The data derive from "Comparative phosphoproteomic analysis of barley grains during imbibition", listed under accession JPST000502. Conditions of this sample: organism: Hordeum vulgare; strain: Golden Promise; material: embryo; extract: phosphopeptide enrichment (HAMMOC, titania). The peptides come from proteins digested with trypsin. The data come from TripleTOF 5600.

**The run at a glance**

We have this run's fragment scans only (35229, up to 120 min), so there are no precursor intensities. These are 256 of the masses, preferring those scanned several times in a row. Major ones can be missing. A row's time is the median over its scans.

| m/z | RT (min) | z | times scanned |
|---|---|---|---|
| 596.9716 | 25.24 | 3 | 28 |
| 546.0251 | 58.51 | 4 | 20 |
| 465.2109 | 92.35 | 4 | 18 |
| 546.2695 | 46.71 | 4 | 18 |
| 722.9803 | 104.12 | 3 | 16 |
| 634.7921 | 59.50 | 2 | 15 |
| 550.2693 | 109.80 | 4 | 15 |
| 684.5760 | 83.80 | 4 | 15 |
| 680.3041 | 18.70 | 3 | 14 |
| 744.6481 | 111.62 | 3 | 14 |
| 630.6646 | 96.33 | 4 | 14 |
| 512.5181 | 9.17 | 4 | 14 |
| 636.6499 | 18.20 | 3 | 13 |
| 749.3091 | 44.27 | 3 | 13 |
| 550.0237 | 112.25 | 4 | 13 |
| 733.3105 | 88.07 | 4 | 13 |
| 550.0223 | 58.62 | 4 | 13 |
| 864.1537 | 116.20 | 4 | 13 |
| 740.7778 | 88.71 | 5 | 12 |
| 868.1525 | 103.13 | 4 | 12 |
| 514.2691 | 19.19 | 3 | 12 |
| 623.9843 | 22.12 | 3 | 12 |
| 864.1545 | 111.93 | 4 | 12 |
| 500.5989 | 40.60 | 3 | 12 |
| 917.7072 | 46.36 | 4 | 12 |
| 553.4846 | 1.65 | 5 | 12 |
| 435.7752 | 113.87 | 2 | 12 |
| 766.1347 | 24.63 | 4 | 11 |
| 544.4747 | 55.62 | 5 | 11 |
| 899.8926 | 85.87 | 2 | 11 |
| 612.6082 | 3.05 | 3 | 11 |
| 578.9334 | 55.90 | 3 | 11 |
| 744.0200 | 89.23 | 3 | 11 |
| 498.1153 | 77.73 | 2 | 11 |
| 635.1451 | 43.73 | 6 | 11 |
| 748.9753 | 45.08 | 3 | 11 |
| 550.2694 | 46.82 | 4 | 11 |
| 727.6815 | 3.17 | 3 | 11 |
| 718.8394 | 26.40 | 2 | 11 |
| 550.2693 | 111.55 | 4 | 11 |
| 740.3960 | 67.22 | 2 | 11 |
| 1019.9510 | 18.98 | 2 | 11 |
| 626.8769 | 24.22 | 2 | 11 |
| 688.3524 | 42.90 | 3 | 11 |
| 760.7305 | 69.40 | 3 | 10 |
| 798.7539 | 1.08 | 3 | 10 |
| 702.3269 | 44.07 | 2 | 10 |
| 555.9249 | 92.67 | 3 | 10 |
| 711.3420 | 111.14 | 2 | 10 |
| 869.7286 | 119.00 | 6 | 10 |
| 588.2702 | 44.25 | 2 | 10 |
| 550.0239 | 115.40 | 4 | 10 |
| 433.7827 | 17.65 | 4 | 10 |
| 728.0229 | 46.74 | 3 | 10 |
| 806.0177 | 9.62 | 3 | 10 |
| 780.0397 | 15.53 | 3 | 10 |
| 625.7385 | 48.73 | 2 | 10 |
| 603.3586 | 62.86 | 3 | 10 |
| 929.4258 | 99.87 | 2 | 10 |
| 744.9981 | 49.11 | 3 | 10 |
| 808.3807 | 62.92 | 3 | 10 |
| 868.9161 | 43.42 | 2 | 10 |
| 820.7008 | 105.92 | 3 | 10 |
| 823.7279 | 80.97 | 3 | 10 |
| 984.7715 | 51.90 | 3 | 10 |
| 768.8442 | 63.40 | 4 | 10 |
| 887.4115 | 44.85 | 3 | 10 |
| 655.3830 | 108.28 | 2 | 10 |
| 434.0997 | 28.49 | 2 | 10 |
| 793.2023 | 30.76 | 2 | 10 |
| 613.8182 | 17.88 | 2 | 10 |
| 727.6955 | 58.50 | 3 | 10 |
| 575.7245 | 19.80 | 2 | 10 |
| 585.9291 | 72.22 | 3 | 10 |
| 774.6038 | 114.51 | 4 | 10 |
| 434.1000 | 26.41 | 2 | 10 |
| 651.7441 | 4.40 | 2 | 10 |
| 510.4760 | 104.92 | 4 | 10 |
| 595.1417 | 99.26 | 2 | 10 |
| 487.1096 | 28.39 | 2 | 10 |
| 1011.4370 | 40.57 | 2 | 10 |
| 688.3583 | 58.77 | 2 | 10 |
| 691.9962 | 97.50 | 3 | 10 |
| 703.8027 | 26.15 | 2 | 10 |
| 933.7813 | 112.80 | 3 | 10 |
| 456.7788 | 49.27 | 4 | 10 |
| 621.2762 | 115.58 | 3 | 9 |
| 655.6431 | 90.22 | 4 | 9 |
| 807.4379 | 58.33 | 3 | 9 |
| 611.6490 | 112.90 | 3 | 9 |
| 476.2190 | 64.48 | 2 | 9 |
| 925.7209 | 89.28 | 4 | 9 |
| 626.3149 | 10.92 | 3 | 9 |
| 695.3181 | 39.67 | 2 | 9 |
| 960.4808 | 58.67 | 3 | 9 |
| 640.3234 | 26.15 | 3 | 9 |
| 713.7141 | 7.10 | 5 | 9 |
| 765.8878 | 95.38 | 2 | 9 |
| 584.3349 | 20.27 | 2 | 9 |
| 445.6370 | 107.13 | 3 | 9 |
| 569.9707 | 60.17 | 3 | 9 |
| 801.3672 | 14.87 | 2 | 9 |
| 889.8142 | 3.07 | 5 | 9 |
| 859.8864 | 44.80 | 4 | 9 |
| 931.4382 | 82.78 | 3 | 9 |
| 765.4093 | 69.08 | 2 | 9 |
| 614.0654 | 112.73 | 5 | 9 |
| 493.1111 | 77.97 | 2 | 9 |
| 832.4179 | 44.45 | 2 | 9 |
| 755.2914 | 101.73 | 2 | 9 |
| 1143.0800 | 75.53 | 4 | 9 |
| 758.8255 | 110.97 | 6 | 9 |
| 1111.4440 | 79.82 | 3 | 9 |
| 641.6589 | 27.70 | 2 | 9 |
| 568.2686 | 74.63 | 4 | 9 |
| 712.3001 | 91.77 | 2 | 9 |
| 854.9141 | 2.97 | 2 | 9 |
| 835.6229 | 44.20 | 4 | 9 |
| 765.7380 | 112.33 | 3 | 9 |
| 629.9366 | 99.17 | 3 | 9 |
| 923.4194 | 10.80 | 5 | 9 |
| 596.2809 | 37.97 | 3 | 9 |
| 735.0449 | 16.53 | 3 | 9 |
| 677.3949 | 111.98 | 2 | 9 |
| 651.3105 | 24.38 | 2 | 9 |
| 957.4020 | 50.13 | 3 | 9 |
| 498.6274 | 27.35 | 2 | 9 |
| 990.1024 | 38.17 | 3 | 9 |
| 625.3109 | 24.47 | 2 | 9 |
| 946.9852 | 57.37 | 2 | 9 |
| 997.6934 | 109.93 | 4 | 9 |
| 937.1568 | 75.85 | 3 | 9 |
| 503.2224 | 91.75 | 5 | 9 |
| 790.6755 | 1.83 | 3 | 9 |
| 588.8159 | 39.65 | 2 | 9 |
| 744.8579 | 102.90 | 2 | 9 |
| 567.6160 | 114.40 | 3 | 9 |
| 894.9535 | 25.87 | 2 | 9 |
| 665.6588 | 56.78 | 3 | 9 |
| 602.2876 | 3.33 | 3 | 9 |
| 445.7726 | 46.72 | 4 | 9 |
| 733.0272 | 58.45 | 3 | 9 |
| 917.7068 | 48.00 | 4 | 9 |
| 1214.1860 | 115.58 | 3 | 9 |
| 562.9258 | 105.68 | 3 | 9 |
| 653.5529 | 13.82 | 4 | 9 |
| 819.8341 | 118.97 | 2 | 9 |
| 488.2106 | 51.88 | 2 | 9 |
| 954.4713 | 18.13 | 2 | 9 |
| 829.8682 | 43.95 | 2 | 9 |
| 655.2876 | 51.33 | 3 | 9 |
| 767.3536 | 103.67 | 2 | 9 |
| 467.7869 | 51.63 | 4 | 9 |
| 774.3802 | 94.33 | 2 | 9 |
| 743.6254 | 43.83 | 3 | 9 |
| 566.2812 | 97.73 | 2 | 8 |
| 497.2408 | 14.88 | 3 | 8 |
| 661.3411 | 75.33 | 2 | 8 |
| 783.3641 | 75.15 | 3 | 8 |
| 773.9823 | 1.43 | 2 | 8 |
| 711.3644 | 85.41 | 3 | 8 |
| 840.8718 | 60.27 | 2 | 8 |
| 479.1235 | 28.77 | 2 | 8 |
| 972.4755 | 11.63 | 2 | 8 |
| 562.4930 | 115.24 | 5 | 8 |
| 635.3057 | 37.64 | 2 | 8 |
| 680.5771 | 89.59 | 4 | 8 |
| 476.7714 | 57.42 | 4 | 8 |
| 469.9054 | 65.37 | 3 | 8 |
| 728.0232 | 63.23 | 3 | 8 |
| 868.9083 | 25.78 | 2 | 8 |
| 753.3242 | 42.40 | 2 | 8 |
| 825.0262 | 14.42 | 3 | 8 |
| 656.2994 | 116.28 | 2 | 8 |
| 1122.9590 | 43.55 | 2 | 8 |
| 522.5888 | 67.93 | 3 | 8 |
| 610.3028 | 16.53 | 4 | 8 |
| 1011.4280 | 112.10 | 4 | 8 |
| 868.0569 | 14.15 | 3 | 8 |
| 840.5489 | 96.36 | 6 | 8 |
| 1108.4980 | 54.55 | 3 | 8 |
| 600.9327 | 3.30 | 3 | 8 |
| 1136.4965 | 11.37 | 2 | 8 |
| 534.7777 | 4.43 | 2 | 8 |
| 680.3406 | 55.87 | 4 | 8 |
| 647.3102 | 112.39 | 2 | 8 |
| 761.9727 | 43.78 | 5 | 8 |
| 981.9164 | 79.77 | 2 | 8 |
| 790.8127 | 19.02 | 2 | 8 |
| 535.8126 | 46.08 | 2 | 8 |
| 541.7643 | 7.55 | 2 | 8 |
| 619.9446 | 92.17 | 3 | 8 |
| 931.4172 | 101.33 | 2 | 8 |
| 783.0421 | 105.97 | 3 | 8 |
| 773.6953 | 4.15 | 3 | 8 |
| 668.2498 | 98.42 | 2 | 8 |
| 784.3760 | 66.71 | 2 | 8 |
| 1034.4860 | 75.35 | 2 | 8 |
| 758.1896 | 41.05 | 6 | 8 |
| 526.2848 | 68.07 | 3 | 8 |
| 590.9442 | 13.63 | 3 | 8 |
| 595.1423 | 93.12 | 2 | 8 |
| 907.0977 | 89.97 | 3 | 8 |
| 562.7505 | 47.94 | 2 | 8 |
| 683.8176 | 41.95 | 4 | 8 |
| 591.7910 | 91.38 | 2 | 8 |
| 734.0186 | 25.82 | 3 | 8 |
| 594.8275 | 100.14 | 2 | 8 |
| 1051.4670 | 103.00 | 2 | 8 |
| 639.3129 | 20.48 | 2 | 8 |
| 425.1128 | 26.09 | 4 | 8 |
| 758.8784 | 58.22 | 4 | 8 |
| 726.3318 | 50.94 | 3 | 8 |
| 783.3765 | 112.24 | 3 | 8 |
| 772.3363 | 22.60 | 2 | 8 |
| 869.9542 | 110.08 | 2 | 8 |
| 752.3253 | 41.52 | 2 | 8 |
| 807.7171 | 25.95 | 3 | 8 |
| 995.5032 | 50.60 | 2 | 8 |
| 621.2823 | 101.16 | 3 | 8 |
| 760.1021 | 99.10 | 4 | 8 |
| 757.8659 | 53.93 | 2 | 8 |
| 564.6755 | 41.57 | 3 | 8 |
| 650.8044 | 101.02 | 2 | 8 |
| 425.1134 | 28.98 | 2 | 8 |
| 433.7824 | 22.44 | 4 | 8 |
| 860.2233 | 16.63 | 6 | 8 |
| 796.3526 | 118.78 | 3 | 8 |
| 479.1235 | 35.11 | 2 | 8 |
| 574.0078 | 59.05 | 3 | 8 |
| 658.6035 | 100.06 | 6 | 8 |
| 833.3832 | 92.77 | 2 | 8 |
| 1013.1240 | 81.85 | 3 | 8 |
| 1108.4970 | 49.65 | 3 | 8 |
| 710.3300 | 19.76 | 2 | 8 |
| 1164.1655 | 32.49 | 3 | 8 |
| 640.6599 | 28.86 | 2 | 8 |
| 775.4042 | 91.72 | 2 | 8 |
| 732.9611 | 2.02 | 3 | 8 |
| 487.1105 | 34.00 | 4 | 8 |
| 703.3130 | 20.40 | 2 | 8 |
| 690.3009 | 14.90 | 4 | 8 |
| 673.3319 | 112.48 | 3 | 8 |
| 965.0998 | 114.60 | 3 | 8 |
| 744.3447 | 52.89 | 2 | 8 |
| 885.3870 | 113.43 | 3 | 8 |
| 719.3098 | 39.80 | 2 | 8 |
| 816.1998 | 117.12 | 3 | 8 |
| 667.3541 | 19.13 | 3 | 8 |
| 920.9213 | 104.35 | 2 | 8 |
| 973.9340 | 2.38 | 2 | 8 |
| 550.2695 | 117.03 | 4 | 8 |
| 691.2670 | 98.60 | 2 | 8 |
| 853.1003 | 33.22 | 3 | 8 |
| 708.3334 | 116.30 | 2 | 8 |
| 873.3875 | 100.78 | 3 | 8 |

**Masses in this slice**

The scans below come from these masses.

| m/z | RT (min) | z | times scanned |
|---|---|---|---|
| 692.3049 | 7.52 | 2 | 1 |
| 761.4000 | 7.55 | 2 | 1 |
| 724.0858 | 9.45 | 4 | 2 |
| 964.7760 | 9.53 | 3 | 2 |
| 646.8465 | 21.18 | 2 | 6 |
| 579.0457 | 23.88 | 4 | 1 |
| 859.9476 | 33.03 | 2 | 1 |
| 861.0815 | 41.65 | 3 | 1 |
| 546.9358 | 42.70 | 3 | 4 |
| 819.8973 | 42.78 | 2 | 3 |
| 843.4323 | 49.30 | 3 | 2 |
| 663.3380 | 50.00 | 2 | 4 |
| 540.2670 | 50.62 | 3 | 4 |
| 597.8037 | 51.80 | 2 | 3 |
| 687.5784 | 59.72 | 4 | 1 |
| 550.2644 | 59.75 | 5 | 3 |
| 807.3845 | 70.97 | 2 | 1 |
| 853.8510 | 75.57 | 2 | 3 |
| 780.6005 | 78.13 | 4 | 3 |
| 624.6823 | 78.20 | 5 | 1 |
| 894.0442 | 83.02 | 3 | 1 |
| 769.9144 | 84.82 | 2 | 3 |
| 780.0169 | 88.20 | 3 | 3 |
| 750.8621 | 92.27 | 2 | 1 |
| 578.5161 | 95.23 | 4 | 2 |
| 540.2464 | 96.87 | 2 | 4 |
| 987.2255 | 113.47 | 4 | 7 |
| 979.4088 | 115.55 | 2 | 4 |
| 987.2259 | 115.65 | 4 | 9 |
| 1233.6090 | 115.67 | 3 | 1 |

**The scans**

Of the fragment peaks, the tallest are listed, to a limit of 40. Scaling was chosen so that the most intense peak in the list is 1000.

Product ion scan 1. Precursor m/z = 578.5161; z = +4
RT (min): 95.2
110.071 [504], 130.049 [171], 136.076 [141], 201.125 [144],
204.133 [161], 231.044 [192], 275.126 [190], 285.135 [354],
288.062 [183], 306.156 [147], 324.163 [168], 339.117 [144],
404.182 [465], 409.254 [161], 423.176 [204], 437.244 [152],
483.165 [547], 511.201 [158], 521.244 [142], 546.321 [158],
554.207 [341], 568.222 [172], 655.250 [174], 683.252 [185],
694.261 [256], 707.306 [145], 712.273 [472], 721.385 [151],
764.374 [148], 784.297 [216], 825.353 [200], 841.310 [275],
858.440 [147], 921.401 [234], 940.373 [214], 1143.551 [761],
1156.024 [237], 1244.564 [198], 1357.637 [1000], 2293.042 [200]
Interpretation: ISVHHFHGNNVDLGTAC[Glutathione]GK [0.90]
Annotated peaks: y2 204.133, y4 683.252, y5 784.297, y6 841.310, b2 201.125, b4 437.244, b6 721.385, b7 858.440, b10 1143.551, b12 1357.637, b14++ 764.374, a4 409.254, precursor++ 1156.024, int. HGNN 423.176, imm H 110.071

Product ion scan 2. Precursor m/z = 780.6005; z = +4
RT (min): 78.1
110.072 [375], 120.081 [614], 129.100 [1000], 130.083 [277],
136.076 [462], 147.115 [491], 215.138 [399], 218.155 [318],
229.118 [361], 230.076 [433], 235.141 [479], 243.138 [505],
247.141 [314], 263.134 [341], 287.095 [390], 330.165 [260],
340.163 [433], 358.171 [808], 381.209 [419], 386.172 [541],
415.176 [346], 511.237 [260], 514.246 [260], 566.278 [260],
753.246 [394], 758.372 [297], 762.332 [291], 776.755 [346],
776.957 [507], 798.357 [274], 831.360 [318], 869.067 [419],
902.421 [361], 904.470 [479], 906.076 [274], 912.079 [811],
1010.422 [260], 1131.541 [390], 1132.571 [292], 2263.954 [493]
Interpretation: GGDGVELVETEGEGHVFHLFKPDC[Glutathione]DK [0.35]
Annotated peaks: y1 147.115, y17 2263.954, y18+++ 798.357, y19+++ 831.360, y20+++ 869.067, y21+++ 912.079, b3 230.076, b4 287.095, b5 386.172, a5 358.171, int. VET 330.165, imm H 110.072, imm F 120.081

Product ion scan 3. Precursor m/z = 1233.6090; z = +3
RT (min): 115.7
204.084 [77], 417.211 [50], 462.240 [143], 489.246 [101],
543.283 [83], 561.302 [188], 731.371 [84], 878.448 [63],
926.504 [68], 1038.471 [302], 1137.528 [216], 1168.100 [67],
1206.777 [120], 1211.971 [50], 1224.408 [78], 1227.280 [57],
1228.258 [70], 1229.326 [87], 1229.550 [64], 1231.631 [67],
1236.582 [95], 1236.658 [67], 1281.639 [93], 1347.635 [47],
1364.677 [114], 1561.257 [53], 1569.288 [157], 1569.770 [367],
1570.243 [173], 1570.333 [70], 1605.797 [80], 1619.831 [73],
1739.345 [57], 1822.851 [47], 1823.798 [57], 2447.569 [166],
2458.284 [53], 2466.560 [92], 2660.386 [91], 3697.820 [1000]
Interpretation: GSAFVVPPGHPVVEISSSQGSSN[Deamidated]LQVVC[Carbamidomethyl]FEINAER [0.55]; or GSAFVVPPGHPVVEISSSQ[Deamidated]GSSNLQVVC[Carbamidomethyl]FEINAER [0.25]
The peaks do not settle the modification site.
Annotated peaks (top candidate): y4 489.246, y6 731.371, y7 878.448, y8 1038.471, y9 1137.528, y10 1236.582, y11 1364.677, y29++ 1569.770, b5 462.240, b6 561.302, b24++ 1168.100, b26++ 1281.639, b31++ 1605.797, y11-NH3 1347.635, y29-NH3++ 1561.257, b6-H2O 543.283

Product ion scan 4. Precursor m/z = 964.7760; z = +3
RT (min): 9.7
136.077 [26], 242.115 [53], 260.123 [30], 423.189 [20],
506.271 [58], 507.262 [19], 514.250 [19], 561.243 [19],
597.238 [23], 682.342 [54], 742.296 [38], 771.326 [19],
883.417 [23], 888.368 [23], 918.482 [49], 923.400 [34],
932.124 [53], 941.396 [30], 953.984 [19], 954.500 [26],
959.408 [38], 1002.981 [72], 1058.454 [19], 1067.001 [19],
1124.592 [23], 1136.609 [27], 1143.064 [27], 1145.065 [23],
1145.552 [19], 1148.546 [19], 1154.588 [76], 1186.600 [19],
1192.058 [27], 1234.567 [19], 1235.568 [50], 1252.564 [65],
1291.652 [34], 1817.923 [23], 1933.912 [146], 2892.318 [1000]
Interpretation: TSAYSSYQAPAPAAHHPPAQVSS[Phospho]PSFR [0.75]; or TSAYSSYQAPAPAAHHPPAQVS[Phospho]SPSFR [0.15]
The peaks do not settle the modification site.
Annotated peaks (top candidate): y4 506.271, y9 1058.454, y11 1252.564, y16++ 883.417, y18 1933.912, y19++ 1002.981, y21++ 1148.546, y22++ 1192.058, y23++ 1235.568, b3 260.123, b4 423.189, b8 888.368, b9 959.408, b21++ 1067.001, y11-H3PO4 1154.588, y11-H2O 1234.567, y12-H3PO4 1291.652, y18-H3PO4++ 918.482, y19-H3PO4++ 953.984, y22-H3PO4++ 1143.064, y23-H3PO4++ 1186.600, b3-H2O 242.115, b7-H2O 742.296, b9-H2O 941.396, precursor-H3PO4+++ 932.124, precursor 2892.318, int. PAAHH 514.250, imm Y 136.077

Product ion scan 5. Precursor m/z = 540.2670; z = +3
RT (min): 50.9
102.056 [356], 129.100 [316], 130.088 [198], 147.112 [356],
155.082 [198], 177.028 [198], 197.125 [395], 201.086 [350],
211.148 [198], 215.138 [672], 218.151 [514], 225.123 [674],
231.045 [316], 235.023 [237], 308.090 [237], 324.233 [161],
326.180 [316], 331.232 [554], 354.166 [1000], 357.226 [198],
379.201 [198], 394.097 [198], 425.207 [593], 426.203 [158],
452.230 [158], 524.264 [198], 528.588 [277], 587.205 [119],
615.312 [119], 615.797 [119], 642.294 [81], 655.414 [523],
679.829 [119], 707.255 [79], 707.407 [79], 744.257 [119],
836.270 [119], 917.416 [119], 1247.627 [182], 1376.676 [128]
Interpretation: ELEALC[Glutathione]NPIIAK [0.90]
Annotated peaks: y1 147.112, y2 218.151, y3 331.232, y6 655.414, y9 1247.627, y10 1376.676, y1-NH3 130.088, y9-NH3++ 615.797, y10-H2O++ 679.829, b2-H2O 225.123, b3-H2O 354.166, b4-H2O 425.207, a1 102.056, a2 215.138, int. EA 201.086, int. ALC[Glutathione]N 707.255

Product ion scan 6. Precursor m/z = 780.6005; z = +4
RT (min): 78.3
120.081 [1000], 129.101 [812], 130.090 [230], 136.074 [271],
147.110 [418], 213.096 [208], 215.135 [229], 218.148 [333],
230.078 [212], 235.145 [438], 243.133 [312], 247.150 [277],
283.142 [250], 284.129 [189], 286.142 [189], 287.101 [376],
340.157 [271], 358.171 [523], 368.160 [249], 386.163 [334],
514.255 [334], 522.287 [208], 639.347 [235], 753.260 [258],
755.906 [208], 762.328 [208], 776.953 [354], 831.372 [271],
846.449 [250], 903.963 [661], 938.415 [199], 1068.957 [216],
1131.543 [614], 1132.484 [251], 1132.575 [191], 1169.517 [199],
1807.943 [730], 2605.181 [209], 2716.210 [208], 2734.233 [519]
Interpretation: GGDGVELVETEGEGHVFHLFKPDC[Glutathione]DK [0.35]
Annotated peaks: y1 147.110, y17++ 1132.484, y19+++ 831.372, y20 2605.181, y21 2734.233, b3 230.078, b4 287.101, b5 386.163, y1-H2O 129.101, y21-H2O 2716.210, b5-H2O 368.160, a5 358.171, int. GVE 286.142, imm F 120.081

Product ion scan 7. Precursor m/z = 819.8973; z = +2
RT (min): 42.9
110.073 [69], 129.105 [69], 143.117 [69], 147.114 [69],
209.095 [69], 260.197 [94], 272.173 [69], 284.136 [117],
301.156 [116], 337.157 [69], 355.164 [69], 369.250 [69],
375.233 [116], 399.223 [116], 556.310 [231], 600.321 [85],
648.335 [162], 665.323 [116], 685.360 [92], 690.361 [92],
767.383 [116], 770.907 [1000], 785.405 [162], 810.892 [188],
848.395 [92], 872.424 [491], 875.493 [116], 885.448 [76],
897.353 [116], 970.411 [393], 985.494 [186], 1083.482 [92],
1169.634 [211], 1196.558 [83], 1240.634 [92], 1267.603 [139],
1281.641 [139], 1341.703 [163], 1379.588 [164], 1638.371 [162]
Interpretation: AQTAALISHGS[Phospho]FDLK [0.99]
Annotated peaks: y1 147.114, y2 260.197, y8 970.411, y9 1083.482, y10 1196.558, y11 1267.603, b3 301.156, b6 556.310, b13 1379.588, y6-H3PO4 648.335, y7-H3PO4 785.405, y8-H3PO4 872.424, y9-H3PO4 985.494, y11-H3PO4 1169.634, y13-H3PO4 1341.703, b4-NH3 355.164, b13-H3PO4 1281.641, precursor-H3PO4++ 770.907, precursor-H2O++ 810.892, int. AALI 369.250, imm H 110.073

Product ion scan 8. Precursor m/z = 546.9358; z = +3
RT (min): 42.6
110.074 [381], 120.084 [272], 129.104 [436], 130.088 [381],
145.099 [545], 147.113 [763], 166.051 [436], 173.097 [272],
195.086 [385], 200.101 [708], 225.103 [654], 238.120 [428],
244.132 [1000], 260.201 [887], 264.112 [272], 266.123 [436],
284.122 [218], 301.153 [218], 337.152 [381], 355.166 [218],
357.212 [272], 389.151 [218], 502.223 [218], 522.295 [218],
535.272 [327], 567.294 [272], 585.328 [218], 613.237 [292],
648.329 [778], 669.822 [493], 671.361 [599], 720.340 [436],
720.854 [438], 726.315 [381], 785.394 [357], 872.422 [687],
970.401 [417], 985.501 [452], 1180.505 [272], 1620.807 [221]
Same neutral mass as scan 7, at another charge and at about the same time. Shared peaks include that scan's b3, y1, y2 and y8.
Interpretation: AQTAALISHGS[Phospho]FDLK [0.99]
Annotated peaks: y1 147.113, y2 260.201, y4 522.295, y8 970.401, y12++ 669.822, y13++ 720.340, b2 200.101, b3 301.153, y1-NH3 130.088, y3-H2O 357.212, y6-H3PO4 648.329, y7-H3PO4 785.394, y8-H3PO4 872.422, y9-H3PO4 985.501, y11-H3PO4++ 585.328, y13-H3PO4++ 671.361, b3-NH3 284.122, b4-NH3 355.166, int. HG 195.086, imm H 110.074, imm F 120.084

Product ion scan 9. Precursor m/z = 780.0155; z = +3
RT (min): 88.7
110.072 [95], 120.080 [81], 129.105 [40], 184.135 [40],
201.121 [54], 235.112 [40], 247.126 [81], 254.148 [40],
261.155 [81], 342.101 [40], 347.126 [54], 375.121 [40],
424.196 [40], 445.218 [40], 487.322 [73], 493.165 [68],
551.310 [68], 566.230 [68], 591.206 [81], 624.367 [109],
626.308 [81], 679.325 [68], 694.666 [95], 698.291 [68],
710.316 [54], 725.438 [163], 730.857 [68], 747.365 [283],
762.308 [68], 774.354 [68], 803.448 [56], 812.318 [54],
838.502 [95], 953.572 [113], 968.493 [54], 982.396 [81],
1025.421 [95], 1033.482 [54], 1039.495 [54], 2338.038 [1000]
Interpretation: unassigned

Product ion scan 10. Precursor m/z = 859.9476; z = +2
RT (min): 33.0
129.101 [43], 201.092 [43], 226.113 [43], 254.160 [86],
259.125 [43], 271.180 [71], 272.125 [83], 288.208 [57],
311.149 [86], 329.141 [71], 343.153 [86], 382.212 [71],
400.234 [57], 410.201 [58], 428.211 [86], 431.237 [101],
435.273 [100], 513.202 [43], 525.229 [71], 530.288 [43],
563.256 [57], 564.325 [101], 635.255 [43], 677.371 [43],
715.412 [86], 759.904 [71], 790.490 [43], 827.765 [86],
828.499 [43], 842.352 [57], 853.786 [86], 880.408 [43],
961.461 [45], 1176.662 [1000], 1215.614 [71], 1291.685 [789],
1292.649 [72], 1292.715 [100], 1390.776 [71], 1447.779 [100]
Interpretation: EAAGVDPSTTLLEFLR [0.99]
Annotated peaks: y2 288.208, y3 435.273, y4 564.325, y6 790.490, y10 1176.662, y11 1291.685, y12 1390.776, y13 1447.779, y14++ 759.904, b3 272.125, b4 329.141, b5 428.211, y2-NH3 271.180, b5-H2O 410.201, b6-H2O 525.229

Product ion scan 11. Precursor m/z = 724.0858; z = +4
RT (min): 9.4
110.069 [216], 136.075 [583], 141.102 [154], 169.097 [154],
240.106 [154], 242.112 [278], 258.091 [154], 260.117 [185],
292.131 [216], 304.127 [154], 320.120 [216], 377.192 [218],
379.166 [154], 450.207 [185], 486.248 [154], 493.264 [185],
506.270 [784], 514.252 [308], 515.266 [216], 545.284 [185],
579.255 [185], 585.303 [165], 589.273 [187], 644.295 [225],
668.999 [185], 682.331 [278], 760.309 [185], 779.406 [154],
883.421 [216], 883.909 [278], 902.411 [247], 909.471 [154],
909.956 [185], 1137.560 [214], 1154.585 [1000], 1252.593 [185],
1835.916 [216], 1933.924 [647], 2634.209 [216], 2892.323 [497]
Interpretation: TSAYSSYQAPAPAAHHPPAQVSS[Phospho]PSFR at M+1 [0.40]; or TSAYSSYQAPAPAAHHPPAQVS[Phospho]SPSFR at M+1 [0.20]
The peaks do not settle the modification site.
Annotated peaks (top candidate): y4 506.270, y11 1252.593, y16++ 883.421, y16+++ 589.273, y18 1933.924, y19+++ 668.999, b7 760.309, y11-H3PO4 1154.585, y18-H3PO4 1835.916, b3-H2O 242.112, b6-H2O 579.255, precursor 2892.323, int. AP-CO 141.102, int. AP 169.097, int. YQ 292.131, int. SYQ 379.166, int. PAPAAH 545.284, imm H 110.069, imm Y 136.075

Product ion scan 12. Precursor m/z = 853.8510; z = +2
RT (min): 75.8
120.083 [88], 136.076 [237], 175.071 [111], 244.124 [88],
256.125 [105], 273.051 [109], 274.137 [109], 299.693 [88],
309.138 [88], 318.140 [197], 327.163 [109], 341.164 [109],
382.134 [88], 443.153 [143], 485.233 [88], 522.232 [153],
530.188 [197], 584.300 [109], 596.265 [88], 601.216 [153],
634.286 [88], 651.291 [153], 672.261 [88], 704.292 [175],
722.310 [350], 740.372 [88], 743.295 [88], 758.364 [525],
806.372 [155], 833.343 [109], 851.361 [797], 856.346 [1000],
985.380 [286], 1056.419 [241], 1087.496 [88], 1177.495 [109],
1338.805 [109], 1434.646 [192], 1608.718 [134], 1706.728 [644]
Interpretation: TSFWEAEPSAASAVSS[Phospho] [0.60]; or TSFWEAEPSAASAVS[Phospho]S [0.35]
The peaks do not settle the modification site.
Annotated peaks (top candidate): y2 273.051, y4 443.153, y5 530.188, y6 601.216, y7 672.261, y9 856.346, y10 985.380, y11 1056.419, b4 522.232, b6 722.310, b7 851.361, b11 1177.495, b14 1434.646, y2-H3PO4 175.071, y3-H3PO4 274.137, y9-H3PO4 758.364, y12-H3PO4 1087.496, b3-H2O 318.140, b6-H2O 704.292, b7-H2O 833.343, int. PSAA 327.163, int. PSAASA 485.233, imm F 120.083

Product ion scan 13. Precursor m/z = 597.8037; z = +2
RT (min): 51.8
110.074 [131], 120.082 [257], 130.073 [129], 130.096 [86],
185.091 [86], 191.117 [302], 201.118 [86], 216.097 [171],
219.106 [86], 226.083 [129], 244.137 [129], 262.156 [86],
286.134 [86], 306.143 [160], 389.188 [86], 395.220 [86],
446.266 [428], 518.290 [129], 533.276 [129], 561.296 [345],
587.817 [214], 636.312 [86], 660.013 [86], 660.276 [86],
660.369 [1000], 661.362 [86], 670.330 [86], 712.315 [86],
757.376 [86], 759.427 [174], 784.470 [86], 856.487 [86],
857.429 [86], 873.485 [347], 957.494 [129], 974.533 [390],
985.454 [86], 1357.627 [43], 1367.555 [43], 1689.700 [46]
Interpretation: none found

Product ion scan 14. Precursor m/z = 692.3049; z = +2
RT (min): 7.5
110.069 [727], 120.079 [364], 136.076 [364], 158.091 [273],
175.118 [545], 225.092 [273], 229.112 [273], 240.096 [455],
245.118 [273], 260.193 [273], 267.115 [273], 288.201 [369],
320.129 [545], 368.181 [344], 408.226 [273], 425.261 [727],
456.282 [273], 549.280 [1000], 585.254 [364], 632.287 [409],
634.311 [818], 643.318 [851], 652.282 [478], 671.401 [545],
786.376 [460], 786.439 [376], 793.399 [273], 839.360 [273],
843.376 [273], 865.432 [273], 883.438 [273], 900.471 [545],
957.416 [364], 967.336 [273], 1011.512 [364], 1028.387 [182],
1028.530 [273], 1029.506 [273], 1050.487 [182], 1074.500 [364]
Interpretation: STS[Phospho]QNDFVHLR [0.85]; or S[Phospho]TSQNDFVHLR [0.10]
The peaks do not settle the modification site.
Annotated peaks (top candidate): y1 175.118, y2 288.201, y3 425.261, y5 671.401, y6 786.439, y7 900.471, y8 1028.530, y1-NH3 158.091, y7-NH3 883.438, y8-NH3 1011.512, y9-H3PO4++ 549.280, precursor-H3PO4++ 643.318, imm H 110.069, imm F 120.079

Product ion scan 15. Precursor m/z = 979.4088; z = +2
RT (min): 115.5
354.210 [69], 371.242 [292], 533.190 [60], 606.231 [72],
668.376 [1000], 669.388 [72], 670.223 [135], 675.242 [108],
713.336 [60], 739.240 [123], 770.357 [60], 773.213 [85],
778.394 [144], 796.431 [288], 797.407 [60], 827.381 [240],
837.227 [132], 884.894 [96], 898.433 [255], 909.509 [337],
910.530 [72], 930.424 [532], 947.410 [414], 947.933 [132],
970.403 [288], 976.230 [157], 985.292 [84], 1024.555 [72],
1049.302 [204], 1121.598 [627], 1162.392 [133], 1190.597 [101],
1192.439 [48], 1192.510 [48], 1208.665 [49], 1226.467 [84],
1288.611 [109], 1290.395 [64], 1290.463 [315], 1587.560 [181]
Interpretation: [Acetyl]-M[Oxidation]DGGGGHS[Phospho]PDLQPAEPVR [0.99]
Annotated peaks: y3 371.242, y6 668.376, y7 796.431, y8 909.509, y9 1024.555, y10 1121.598, y11 1288.611, y12++ 713.336, y14++ 770.357, y16++ 827.381, y17++ 884.894, b7 670.223, b8 837.227, b10 1049.302, b11 1162.392, b12 1290.463, b15 1587.560, y3-NH3 354.210, y11-H3PO4 1190.597, y16-H3PO4++ 778.394, b7-CH4SO 606.231, b8-H3PO4 739.240, precursor-H3PO4++ 930.424, precursor-CH4SO++ 947.410, precursor-H2O++ 970.403

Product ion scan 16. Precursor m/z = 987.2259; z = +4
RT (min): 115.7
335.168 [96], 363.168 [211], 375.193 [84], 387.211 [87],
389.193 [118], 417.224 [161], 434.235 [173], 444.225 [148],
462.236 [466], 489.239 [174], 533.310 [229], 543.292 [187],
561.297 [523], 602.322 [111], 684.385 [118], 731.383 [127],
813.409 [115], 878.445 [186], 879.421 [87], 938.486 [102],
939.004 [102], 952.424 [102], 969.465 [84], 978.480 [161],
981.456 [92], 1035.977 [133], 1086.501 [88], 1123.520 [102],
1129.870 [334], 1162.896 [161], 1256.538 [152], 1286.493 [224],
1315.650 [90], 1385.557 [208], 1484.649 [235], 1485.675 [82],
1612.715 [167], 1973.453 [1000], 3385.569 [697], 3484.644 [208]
Interpretation: GSAFVVPPGHPVVEISSSQGSSNLQVVC[Glutathione]FEINAER [0.40]
Annotated peaks: y3 375.193, y4 489.239, y5 602.322, y6 731.383, y7 878.445, y8 1286.493, y9 1385.557, y10 1484.649, y11 1612.715, y16++ 1035.977, y29 3385.569, y30 3484.644, b4 363.168, b5 462.236, b6 561.297, b19++ 938.486, b5-H2O 444.225, b6-H2O 543.292, a6 533.310, int. PPGH 389.193

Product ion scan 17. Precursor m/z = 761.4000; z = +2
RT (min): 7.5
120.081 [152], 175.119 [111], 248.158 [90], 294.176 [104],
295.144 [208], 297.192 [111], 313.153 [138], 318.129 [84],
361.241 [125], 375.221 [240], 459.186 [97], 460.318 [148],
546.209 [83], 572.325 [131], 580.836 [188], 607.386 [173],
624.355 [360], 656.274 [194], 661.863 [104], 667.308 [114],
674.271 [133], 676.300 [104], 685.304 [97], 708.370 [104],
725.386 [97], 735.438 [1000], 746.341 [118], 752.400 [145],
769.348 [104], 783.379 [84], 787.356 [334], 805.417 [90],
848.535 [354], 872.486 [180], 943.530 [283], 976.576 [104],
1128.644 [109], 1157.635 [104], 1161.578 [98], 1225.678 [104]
Interpretation: [Gln->pyro-Glu]-QYSPSQIGAFVLTK [0.99]
Annotated peaks: y2 248.158, y3 361.241, y4 460.318, y5 607.386, y7 735.438, y8 848.535, y9 976.576, y11++ 580.836, y12++ 624.355, b4 459.186, b5 546.209, b6 674.271, b7 787.356, b11 1161.578, y11-NH3++ 572.325, b6-H2O 656.274, b7-H2O 769.348, precursor-H2O++ 752.400, imm F 120.081

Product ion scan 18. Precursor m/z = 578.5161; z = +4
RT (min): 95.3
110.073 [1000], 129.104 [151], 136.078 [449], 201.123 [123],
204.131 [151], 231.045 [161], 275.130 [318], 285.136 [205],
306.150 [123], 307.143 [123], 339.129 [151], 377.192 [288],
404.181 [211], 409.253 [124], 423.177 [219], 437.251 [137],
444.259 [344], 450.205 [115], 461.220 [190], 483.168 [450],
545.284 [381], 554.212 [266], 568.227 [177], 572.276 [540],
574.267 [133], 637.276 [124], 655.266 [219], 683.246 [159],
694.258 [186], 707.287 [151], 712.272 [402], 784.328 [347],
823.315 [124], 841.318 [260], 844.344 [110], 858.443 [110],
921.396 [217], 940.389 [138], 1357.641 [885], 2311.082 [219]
The same neutral mass and time as scan 1, whose b2, b4, b7, b12, y2, y4 and y6 are here too. So this is probably the same peptide, although on its own this scan gives no match.
Interpretation: none found

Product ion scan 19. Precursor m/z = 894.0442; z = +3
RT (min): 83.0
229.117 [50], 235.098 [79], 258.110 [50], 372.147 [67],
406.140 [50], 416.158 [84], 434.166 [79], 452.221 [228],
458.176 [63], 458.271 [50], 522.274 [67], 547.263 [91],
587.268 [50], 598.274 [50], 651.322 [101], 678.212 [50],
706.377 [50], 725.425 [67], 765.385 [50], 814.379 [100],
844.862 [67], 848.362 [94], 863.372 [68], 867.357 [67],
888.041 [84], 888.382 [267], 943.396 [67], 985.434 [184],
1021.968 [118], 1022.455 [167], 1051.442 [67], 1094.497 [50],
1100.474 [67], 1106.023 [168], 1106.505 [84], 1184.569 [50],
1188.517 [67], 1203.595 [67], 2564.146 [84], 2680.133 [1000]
Interpretation: QSSS[Phospho]PAGFLNHLNM[Oxidation]DNGYESM[Oxidation]LR [0.60]; or QS[Phospho]SSPAGFLNHLNM[Oxidation]DNGYESM[Oxidation]LR [0.15]; or QSS[Phospho]SPAGFLNHLNM[Oxidation]DNGYESM[Oxidation]LR [0.15]
The peaks do not settle the modification site.
Annotated peaks (top candidate): y4 522.274, y5 651.322, y6 814.379, y8 985.434, y9 1100.474, y14++ 863.372, y17++ 1021.968, y19++ 1106.023, b15++ 848.362, y4-CH4SO 458.271, b4-H3PO4 372.147, b7-NH3 678.212, b10-H2O 1051.442, precursor-H2O+++ 888.041, precursor-NH3+++ 888.382, precursor 2680.133

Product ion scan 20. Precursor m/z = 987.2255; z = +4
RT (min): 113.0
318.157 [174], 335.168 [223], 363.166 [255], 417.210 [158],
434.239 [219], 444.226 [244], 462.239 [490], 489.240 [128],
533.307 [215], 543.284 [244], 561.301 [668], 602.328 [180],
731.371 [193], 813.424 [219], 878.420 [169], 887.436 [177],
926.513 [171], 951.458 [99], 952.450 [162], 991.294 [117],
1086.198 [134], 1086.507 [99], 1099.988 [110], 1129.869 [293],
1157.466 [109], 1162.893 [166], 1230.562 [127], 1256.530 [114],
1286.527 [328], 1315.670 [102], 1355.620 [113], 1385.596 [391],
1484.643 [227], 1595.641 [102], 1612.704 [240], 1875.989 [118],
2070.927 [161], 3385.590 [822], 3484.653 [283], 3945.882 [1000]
Interpretation: GSAFVVPPGHPVVEISSSQGSSNLQVVC[Glutathione]FEINAER [0.40]
Annotated peaks: y4 489.240, y5 602.328, y6 731.371, y7 878.420, y8 1286.527, y9 1385.596, y10 1484.643, y11 1612.704, y16 2070.927, y17++ 1099.988, y20++ 1230.562, y29 3385.590, y30 3484.653, b4 363.166, b5 462.239, b6 561.301, b19 1875.989, b5-H2O 444.226, b6-H2O 543.284, a5 434.239, a6 533.307, precursor 3945.882

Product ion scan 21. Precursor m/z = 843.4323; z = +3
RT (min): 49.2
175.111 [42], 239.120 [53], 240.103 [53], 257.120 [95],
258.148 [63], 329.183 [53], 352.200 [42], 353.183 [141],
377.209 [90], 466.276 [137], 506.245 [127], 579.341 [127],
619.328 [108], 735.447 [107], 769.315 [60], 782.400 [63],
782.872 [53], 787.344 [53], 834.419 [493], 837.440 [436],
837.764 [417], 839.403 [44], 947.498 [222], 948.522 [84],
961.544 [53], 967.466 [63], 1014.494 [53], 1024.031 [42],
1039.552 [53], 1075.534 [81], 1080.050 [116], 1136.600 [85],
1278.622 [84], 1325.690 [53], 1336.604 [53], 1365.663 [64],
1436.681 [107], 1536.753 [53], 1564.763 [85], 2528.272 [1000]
Interpretation: QQLLLRPESDDSAQLSQIETEK [0.90]
Annotated peaks: y3 377.209, y4 506.245, y5 619.328, y7 834.419, y8 947.498, y19++ 1080.050, y20++ 1136.600, b2 257.120, y2-H2O 258.148, y18-H2O++ 1014.494, b3-H2O 352.200, b3-NH3 353.183, b5-NH3 579.341, b6-NH3 735.447, b8-NH3 961.544, b11-NH3 1278.622, b12-NH3 1365.663, b13-NH3 1436.681, b14-NH3 1564.763, b14-H2O++ 782.400, b14-NH3++ 782.872, precursor-H2O+++ 837.440, precursor-NH3+++ 837.764, precursor 2528.272, int. QLS 329.183

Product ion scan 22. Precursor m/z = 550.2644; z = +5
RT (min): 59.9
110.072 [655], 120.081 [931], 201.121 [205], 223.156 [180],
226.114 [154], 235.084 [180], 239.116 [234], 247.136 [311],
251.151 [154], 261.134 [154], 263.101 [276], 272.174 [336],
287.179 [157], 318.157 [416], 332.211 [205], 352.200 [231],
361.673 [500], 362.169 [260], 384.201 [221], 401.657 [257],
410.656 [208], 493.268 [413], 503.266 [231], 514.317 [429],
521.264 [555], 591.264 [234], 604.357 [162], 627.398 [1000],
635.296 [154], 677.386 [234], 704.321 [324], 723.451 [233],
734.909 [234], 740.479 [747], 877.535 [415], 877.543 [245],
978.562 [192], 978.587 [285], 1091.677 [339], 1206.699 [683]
Interpretation: RSAS[Phospho]HNSLSGSDDFDLTHLLNKPR [0.55]; or RS[Phospho]ASHNSLSGSDDFDLTHLLNKPR [0.40]
The peaks do not settle the modification site.
Annotated peaks (top candidate): y2 272.174, y4 514.317, y5 627.398, y6 740.479, y7 877.535, y8 978.587, y9 1091.677, y10 1206.699, y11++ 677.386, y12++ 734.909, b7++ 410.656, y6-NH3 723.451, b4-H3PO4 384.201, b5-H3PO4 521.264, b5-H3PO4++ 261.134, b6-H3PO4 635.296, b6-H3PO4++ 318.157, b7-H3PO4++ 361.673, b7-H2O++ 401.657, b12-H3PO4++ 591.264, a3 287.179, int. HL-CO 223.156, int. TH 239.116, int. HL 251.151, int. DF 263.101, int. LTH 352.200, imm H 110.072, imm F 120.081

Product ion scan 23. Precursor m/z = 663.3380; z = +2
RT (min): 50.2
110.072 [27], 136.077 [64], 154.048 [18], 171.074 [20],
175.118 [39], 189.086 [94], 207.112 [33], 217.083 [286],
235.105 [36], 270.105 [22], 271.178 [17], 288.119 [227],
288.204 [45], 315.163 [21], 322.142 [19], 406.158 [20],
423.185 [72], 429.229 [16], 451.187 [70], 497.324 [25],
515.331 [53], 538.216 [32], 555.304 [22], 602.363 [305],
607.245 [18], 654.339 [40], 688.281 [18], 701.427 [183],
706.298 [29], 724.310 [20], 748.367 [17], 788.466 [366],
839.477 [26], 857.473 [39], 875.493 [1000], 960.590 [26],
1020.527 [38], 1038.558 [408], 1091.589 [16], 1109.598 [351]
Interpretation: SEAYSSVSNLLR [0.99]
Annotated peaks: y1 175.118, y2 288.204, y4 515.331, y5 602.363, y6 701.427, y7 788.466, y8 875.493, y9 1038.558, y10 1109.598, y10++ 555.304, b2 217.083, b3 288.119, b4 451.187, b5 538.216, b7 724.310, y2-NH3 271.178, y4-H2O 497.324, y10-H2O 1091.589, b3-H2O 270.105, b6-H2O 607.245, b7-H2O 706.298, a2 189.086, a4 423.185, precursor-H2O++ 654.339, int. AYS 322.142, imm Y 136.077

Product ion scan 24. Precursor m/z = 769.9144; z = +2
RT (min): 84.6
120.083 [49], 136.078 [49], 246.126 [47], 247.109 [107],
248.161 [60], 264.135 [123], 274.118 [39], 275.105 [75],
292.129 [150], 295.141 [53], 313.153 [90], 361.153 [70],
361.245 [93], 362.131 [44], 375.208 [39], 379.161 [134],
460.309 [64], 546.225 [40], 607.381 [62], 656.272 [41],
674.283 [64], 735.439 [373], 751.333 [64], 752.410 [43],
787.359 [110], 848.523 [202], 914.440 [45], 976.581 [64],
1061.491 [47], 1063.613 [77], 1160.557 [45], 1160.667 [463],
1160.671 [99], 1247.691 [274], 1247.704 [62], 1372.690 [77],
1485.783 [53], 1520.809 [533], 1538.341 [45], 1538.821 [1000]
Against scan 17, this peptide measures about 17.03 Da heavier. Shared peaks include scan 17's y2, y3, y4, y5, y7, y8 and y9.
Interpretation: QYSPSQIGAFVLTK [0.99]
Annotated peaks: y2 248.161, y3 361.245, y4 460.309, y5 607.381, y7 735.439, y8 848.523, y9 976.581, y10 1063.613, y11 1160.667, y12 1247.704, b2 292.129, b3 379.161, b2-H2O 274.118, b2-NH3 275.105, b3-H2O 361.153, b3-NH3 362.131, b6-NH3 674.283, b7-NH3 787.359, b9-H2O 914.440, a2 264.135, precursor 1538.821, int. PSQ-H2O 295.141, int. PSQ 313.153, imm F 120.083, imm Y 136.078

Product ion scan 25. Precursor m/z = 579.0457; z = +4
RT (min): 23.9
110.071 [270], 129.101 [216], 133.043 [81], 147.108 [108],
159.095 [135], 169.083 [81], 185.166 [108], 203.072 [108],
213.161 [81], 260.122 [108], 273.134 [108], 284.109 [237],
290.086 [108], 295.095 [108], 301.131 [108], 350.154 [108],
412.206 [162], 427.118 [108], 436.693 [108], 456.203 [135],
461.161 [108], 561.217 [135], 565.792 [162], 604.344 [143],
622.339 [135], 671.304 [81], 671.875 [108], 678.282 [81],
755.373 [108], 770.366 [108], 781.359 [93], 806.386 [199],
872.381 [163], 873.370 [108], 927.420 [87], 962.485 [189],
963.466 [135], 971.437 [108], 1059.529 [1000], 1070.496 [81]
Interpretation: NWKPGEC[Carbamidomethyl]VVIAPGVSDEEAKK [0.90]
Annotated peaks: y5 604.344, y7 806.386, y9 962.485, y10 1059.529, y11++ 565.792, y12++ 622.339, y13++ 671.875, b2 301.131, b7 872.381, b7++ 436.693, b8 971.437, b9 1070.496, b2-NH3 284.109, b3-NH3 412.206, a2 273.134, int. VI-CO 185.166, int. VI 213.161, imm C(cam) 133.043, imm W 159.095

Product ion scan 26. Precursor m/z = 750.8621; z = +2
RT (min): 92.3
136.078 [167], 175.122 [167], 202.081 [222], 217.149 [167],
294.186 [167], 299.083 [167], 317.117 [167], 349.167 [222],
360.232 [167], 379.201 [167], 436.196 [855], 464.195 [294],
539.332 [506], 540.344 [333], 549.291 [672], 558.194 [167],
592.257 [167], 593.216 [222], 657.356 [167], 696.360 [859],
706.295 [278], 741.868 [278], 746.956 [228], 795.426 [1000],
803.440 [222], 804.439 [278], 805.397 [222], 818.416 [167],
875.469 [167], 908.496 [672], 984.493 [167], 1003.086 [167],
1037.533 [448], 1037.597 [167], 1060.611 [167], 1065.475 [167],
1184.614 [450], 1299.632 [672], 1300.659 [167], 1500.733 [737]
Interpretation: NSDFEIVFISSDK [0.99]
Annotated peaks: y3 349.167, y4 436.196, y5 549.291, y6 696.360, y7 795.426, y8 908.496, y9 1037.533, y10 1184.614, y11 1299.632, b2 202.081, b5 593.216, b6 706.295, precursor-H2O++ 741.868

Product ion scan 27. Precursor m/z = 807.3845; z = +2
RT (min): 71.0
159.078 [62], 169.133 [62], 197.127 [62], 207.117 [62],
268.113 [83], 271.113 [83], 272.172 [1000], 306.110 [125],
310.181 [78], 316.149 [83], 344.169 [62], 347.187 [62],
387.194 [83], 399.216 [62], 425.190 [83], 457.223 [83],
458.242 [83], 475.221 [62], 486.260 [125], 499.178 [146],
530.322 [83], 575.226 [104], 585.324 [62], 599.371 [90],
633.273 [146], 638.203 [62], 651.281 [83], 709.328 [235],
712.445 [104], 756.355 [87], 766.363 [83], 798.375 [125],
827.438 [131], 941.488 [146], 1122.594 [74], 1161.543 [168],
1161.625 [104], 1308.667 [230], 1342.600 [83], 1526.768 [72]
Interpretation: GTM[Oxidation]FGYNDLIVDPR [0.99]
Annotated peaks: y2 272.172, y3 387.194, y4 486.260, y6 712.445, y8 941.488, y11 1308.667, b2 159.078, b3 306.110, b12 1342.600, precursor-H2O++ 798.375

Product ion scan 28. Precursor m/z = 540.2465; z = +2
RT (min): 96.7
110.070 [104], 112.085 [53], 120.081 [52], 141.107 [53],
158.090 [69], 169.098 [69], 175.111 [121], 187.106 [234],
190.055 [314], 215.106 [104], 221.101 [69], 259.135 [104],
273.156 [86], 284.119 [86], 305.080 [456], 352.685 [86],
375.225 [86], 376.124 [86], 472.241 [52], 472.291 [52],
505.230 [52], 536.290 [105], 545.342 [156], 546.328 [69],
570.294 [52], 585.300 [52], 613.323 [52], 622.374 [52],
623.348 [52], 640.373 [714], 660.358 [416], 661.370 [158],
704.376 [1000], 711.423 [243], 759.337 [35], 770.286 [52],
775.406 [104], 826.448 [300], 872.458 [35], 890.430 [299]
Interpretation: [Acetyl]-M[Oxidation]DAPAM[Oxidation]LTR [0.98]
Annotated peaks: y4 536.290, y6 704.376, y6++ 352.685, y7 775.406, y8 890.430, b1 190.055, b2 305.080, b3 376.124, y1-NH3 158.090, y2-NH3 259.135, y4-CH4SO 472.291, y6-CH4SO 640.373, int. AP 169.098

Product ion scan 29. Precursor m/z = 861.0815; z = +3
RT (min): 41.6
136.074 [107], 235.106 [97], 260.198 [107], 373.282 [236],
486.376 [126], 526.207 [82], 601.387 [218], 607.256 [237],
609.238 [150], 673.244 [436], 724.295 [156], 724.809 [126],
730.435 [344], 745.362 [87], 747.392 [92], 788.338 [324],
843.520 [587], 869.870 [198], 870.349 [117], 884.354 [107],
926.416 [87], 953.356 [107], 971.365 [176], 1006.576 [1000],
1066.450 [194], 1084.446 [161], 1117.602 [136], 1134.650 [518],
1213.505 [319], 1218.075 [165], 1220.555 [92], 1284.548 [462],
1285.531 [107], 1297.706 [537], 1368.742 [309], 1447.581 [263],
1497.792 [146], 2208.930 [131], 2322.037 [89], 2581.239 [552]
Interpretation: HGPSM[Oxidation]M[Oxidation]PGGSLEAYQYIEDILLK [0.99]
Annotated peaks: y2 260.198, y3 373.282, y5 601.387, y6 730.435, y7 843.520, y8 1006.576, y9 1134.650, y10 1297.706, y11 1368.742, y12 1497.792, b5 526.207, b6 673.244, b9 884.354, b10 971.365, b11 1084.446, b12 1213.505, b12++ 607.256, b13 1284.548, b14 1447.581, b14++ 724.295, b15++ 788.338, b16++ 869.870, b17++ 926.416, b20 2208.930, b21 2322.037, b22++ 1218.075, y9-NH3 1117.602, b10-H2O 953.356, b11-H2O 1066.450, precursor 2581.239, int. AY 235.106, imm Y 136.074

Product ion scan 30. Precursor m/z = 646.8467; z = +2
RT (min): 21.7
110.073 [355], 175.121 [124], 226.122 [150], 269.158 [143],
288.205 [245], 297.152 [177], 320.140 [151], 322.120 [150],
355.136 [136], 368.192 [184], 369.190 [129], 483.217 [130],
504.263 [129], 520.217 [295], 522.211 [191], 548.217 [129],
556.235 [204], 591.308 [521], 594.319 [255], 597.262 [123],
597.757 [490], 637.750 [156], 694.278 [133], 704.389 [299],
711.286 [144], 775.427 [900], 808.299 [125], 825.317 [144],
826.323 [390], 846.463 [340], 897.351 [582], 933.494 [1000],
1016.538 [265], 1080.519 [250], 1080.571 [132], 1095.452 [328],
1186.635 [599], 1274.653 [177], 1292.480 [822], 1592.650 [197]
Interpretation: VLM[Oxidation]SAALSSELR [0.99]
Annotated peaks: y1 175.121, y2 288.205, y5 591.308, y6 704.389, y7 775.427, y8 846.463, y9 933.494, y10 1080.519, y10-CH4SO 1016.538

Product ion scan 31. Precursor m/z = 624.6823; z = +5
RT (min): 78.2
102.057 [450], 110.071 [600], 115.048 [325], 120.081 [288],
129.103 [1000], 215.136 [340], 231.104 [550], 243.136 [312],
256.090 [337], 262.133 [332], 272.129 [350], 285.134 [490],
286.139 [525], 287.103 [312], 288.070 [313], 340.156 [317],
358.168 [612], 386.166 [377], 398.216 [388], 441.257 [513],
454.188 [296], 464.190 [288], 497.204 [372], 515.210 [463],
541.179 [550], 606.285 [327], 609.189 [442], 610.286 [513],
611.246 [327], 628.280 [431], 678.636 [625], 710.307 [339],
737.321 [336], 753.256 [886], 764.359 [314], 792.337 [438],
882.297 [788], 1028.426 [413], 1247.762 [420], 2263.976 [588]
Interpretation: GGDGVELVETEGEGHVFHLFKPDC[Glutathione]DK [0.35]
Annotated peaks: y5 882.297, y15+++ 678.636, y17 2263.976, b4 287.103, b5 386.166, b6 515.210, y1-H2O 129.103, b6-H2O 497.204, b7-H2O 610.286, int. GVE 286.139, int. FHL 398.216, imm H 110.071, imm F 120.081

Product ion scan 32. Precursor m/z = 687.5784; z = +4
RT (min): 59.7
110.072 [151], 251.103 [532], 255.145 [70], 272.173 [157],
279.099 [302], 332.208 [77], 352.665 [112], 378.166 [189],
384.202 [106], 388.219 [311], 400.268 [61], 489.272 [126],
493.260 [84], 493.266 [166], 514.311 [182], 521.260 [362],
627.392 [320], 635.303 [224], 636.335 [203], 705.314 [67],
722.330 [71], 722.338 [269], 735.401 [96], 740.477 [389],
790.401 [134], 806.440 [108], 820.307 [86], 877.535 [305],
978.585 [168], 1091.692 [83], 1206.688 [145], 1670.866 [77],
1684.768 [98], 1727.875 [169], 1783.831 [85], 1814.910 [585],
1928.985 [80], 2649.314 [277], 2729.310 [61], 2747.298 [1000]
Interpretation: RSAS[Phospho]HNSLSGSDDFDLTHLLNKPR [0.55]; or RS[Phospho]ASHNSLSGSDDFDLTHLLNKPR [0.45]
The peaks do not settle the modification site.
Annotated peaks (top candidate): y2 272.173, y3 400.268, y4 514.311, y5 627.392, y6 740.477, y7 877.535, y8 978.585, y10 1206.688, y14 1670.866, y15 1727.875, y16 1814.910, b7 820.307, y2-NH3 255.145, b4-H3PO4 384.202, b5-H3PO4 521.260, b6-H3PO4 635.303, b7-H3PO4 722.330, precursor 2747.298, imm H 110.072

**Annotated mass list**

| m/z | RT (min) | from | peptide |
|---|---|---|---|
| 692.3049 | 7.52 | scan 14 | STS[Phospho]QNDFVHLR (site uncertain) |
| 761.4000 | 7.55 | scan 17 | [Gln->pyro-Glu]-QYSPSQIGAFVLTK |
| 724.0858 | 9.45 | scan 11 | TSAYSSYQAPAPAAHHPPAQVSS[Phospho]PSFR at M+1 (only a guess) |
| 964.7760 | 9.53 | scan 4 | TSAYSSYQAPAPAAHHPPAQVSS[Phospho]PSFR (site uncertain) |
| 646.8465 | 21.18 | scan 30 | VLM[Oxidation]SAALSSELR |
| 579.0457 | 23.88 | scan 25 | NWKPGEC[Carbamidomethyl]VVIAPGVSDEEAKK |
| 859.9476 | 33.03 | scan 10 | EAAGVDPSTTLLEFLR |
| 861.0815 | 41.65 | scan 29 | HGPSM[Oxidation]M[Oxidation]PGGSLEAYQYIEDILLK |
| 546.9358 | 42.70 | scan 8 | AQTAALISHGS[Phospho]FDLK |
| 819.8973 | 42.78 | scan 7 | AQTAALISHGS[Phospho]FDLK |
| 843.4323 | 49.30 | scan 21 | QQLLLRPESDDSAQLSQIETEK |
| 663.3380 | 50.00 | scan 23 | SEAYSSVSNLLR |
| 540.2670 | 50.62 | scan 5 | ELEALC[Glutathione]NPIIAK |
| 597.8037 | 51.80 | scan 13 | unlabelled |
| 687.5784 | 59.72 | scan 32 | RSAS[Phospho]HNSLSGSDDFDLTHLLNKPR (site uncertain) |
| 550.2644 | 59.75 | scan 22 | RSAS[Phospho]HNSLSGSDDFDLTHLLNKPR (site uncertain) |
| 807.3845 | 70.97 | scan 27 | GTM[Oxidation]FGYNDLIVDPR |
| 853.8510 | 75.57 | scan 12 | TSFWEAEPSAASAVSS[Phospho] (site uncertain) |
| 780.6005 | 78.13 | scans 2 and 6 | GGDGVELVETEGEGHVFHLFKPDC[Glutathione]DK (only a guess) |
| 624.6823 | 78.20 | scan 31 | GGDGVELVETEGEGHVFHLFKPDC[Glutathione]DK (only a guess) |
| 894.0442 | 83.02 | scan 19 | QSSS[Phospho]PAGFLNHLNM[Oxidation]DNGYESM[Oxidation]LR (site uncertain) |
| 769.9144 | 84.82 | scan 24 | QYSPSQIGAFVLTK |
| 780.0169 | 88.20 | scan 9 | unlabelled |
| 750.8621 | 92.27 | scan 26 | NSDFEIVFISSDK |
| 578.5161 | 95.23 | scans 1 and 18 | ISVHHFHGNNVDLGTAC[Glutathione]GK |
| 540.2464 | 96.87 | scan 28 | [Acetyl]-M[Oxidation]DAPAM[Oxidation]LTR |
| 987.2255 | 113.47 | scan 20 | GSAFVVPPGHPVVEISSSQGSSNLQVVC[Glutathione]FEINAER (only a guess) |
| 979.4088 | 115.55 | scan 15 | [Acetyl]-M[Oxidation]DGGGGHS[Phospho]PDLQPAEPVR |
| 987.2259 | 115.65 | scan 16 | GSAFVVPPGHPVVEISSSQGSSNLQVVC[Glutathione]FEINAER (only a guess) |
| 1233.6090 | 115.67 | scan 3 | GSAFVVPPGHPVVEISSSQGSSN[Deamidated]LQVVC[Carbamidomethyl]FEINAER (uncertain) |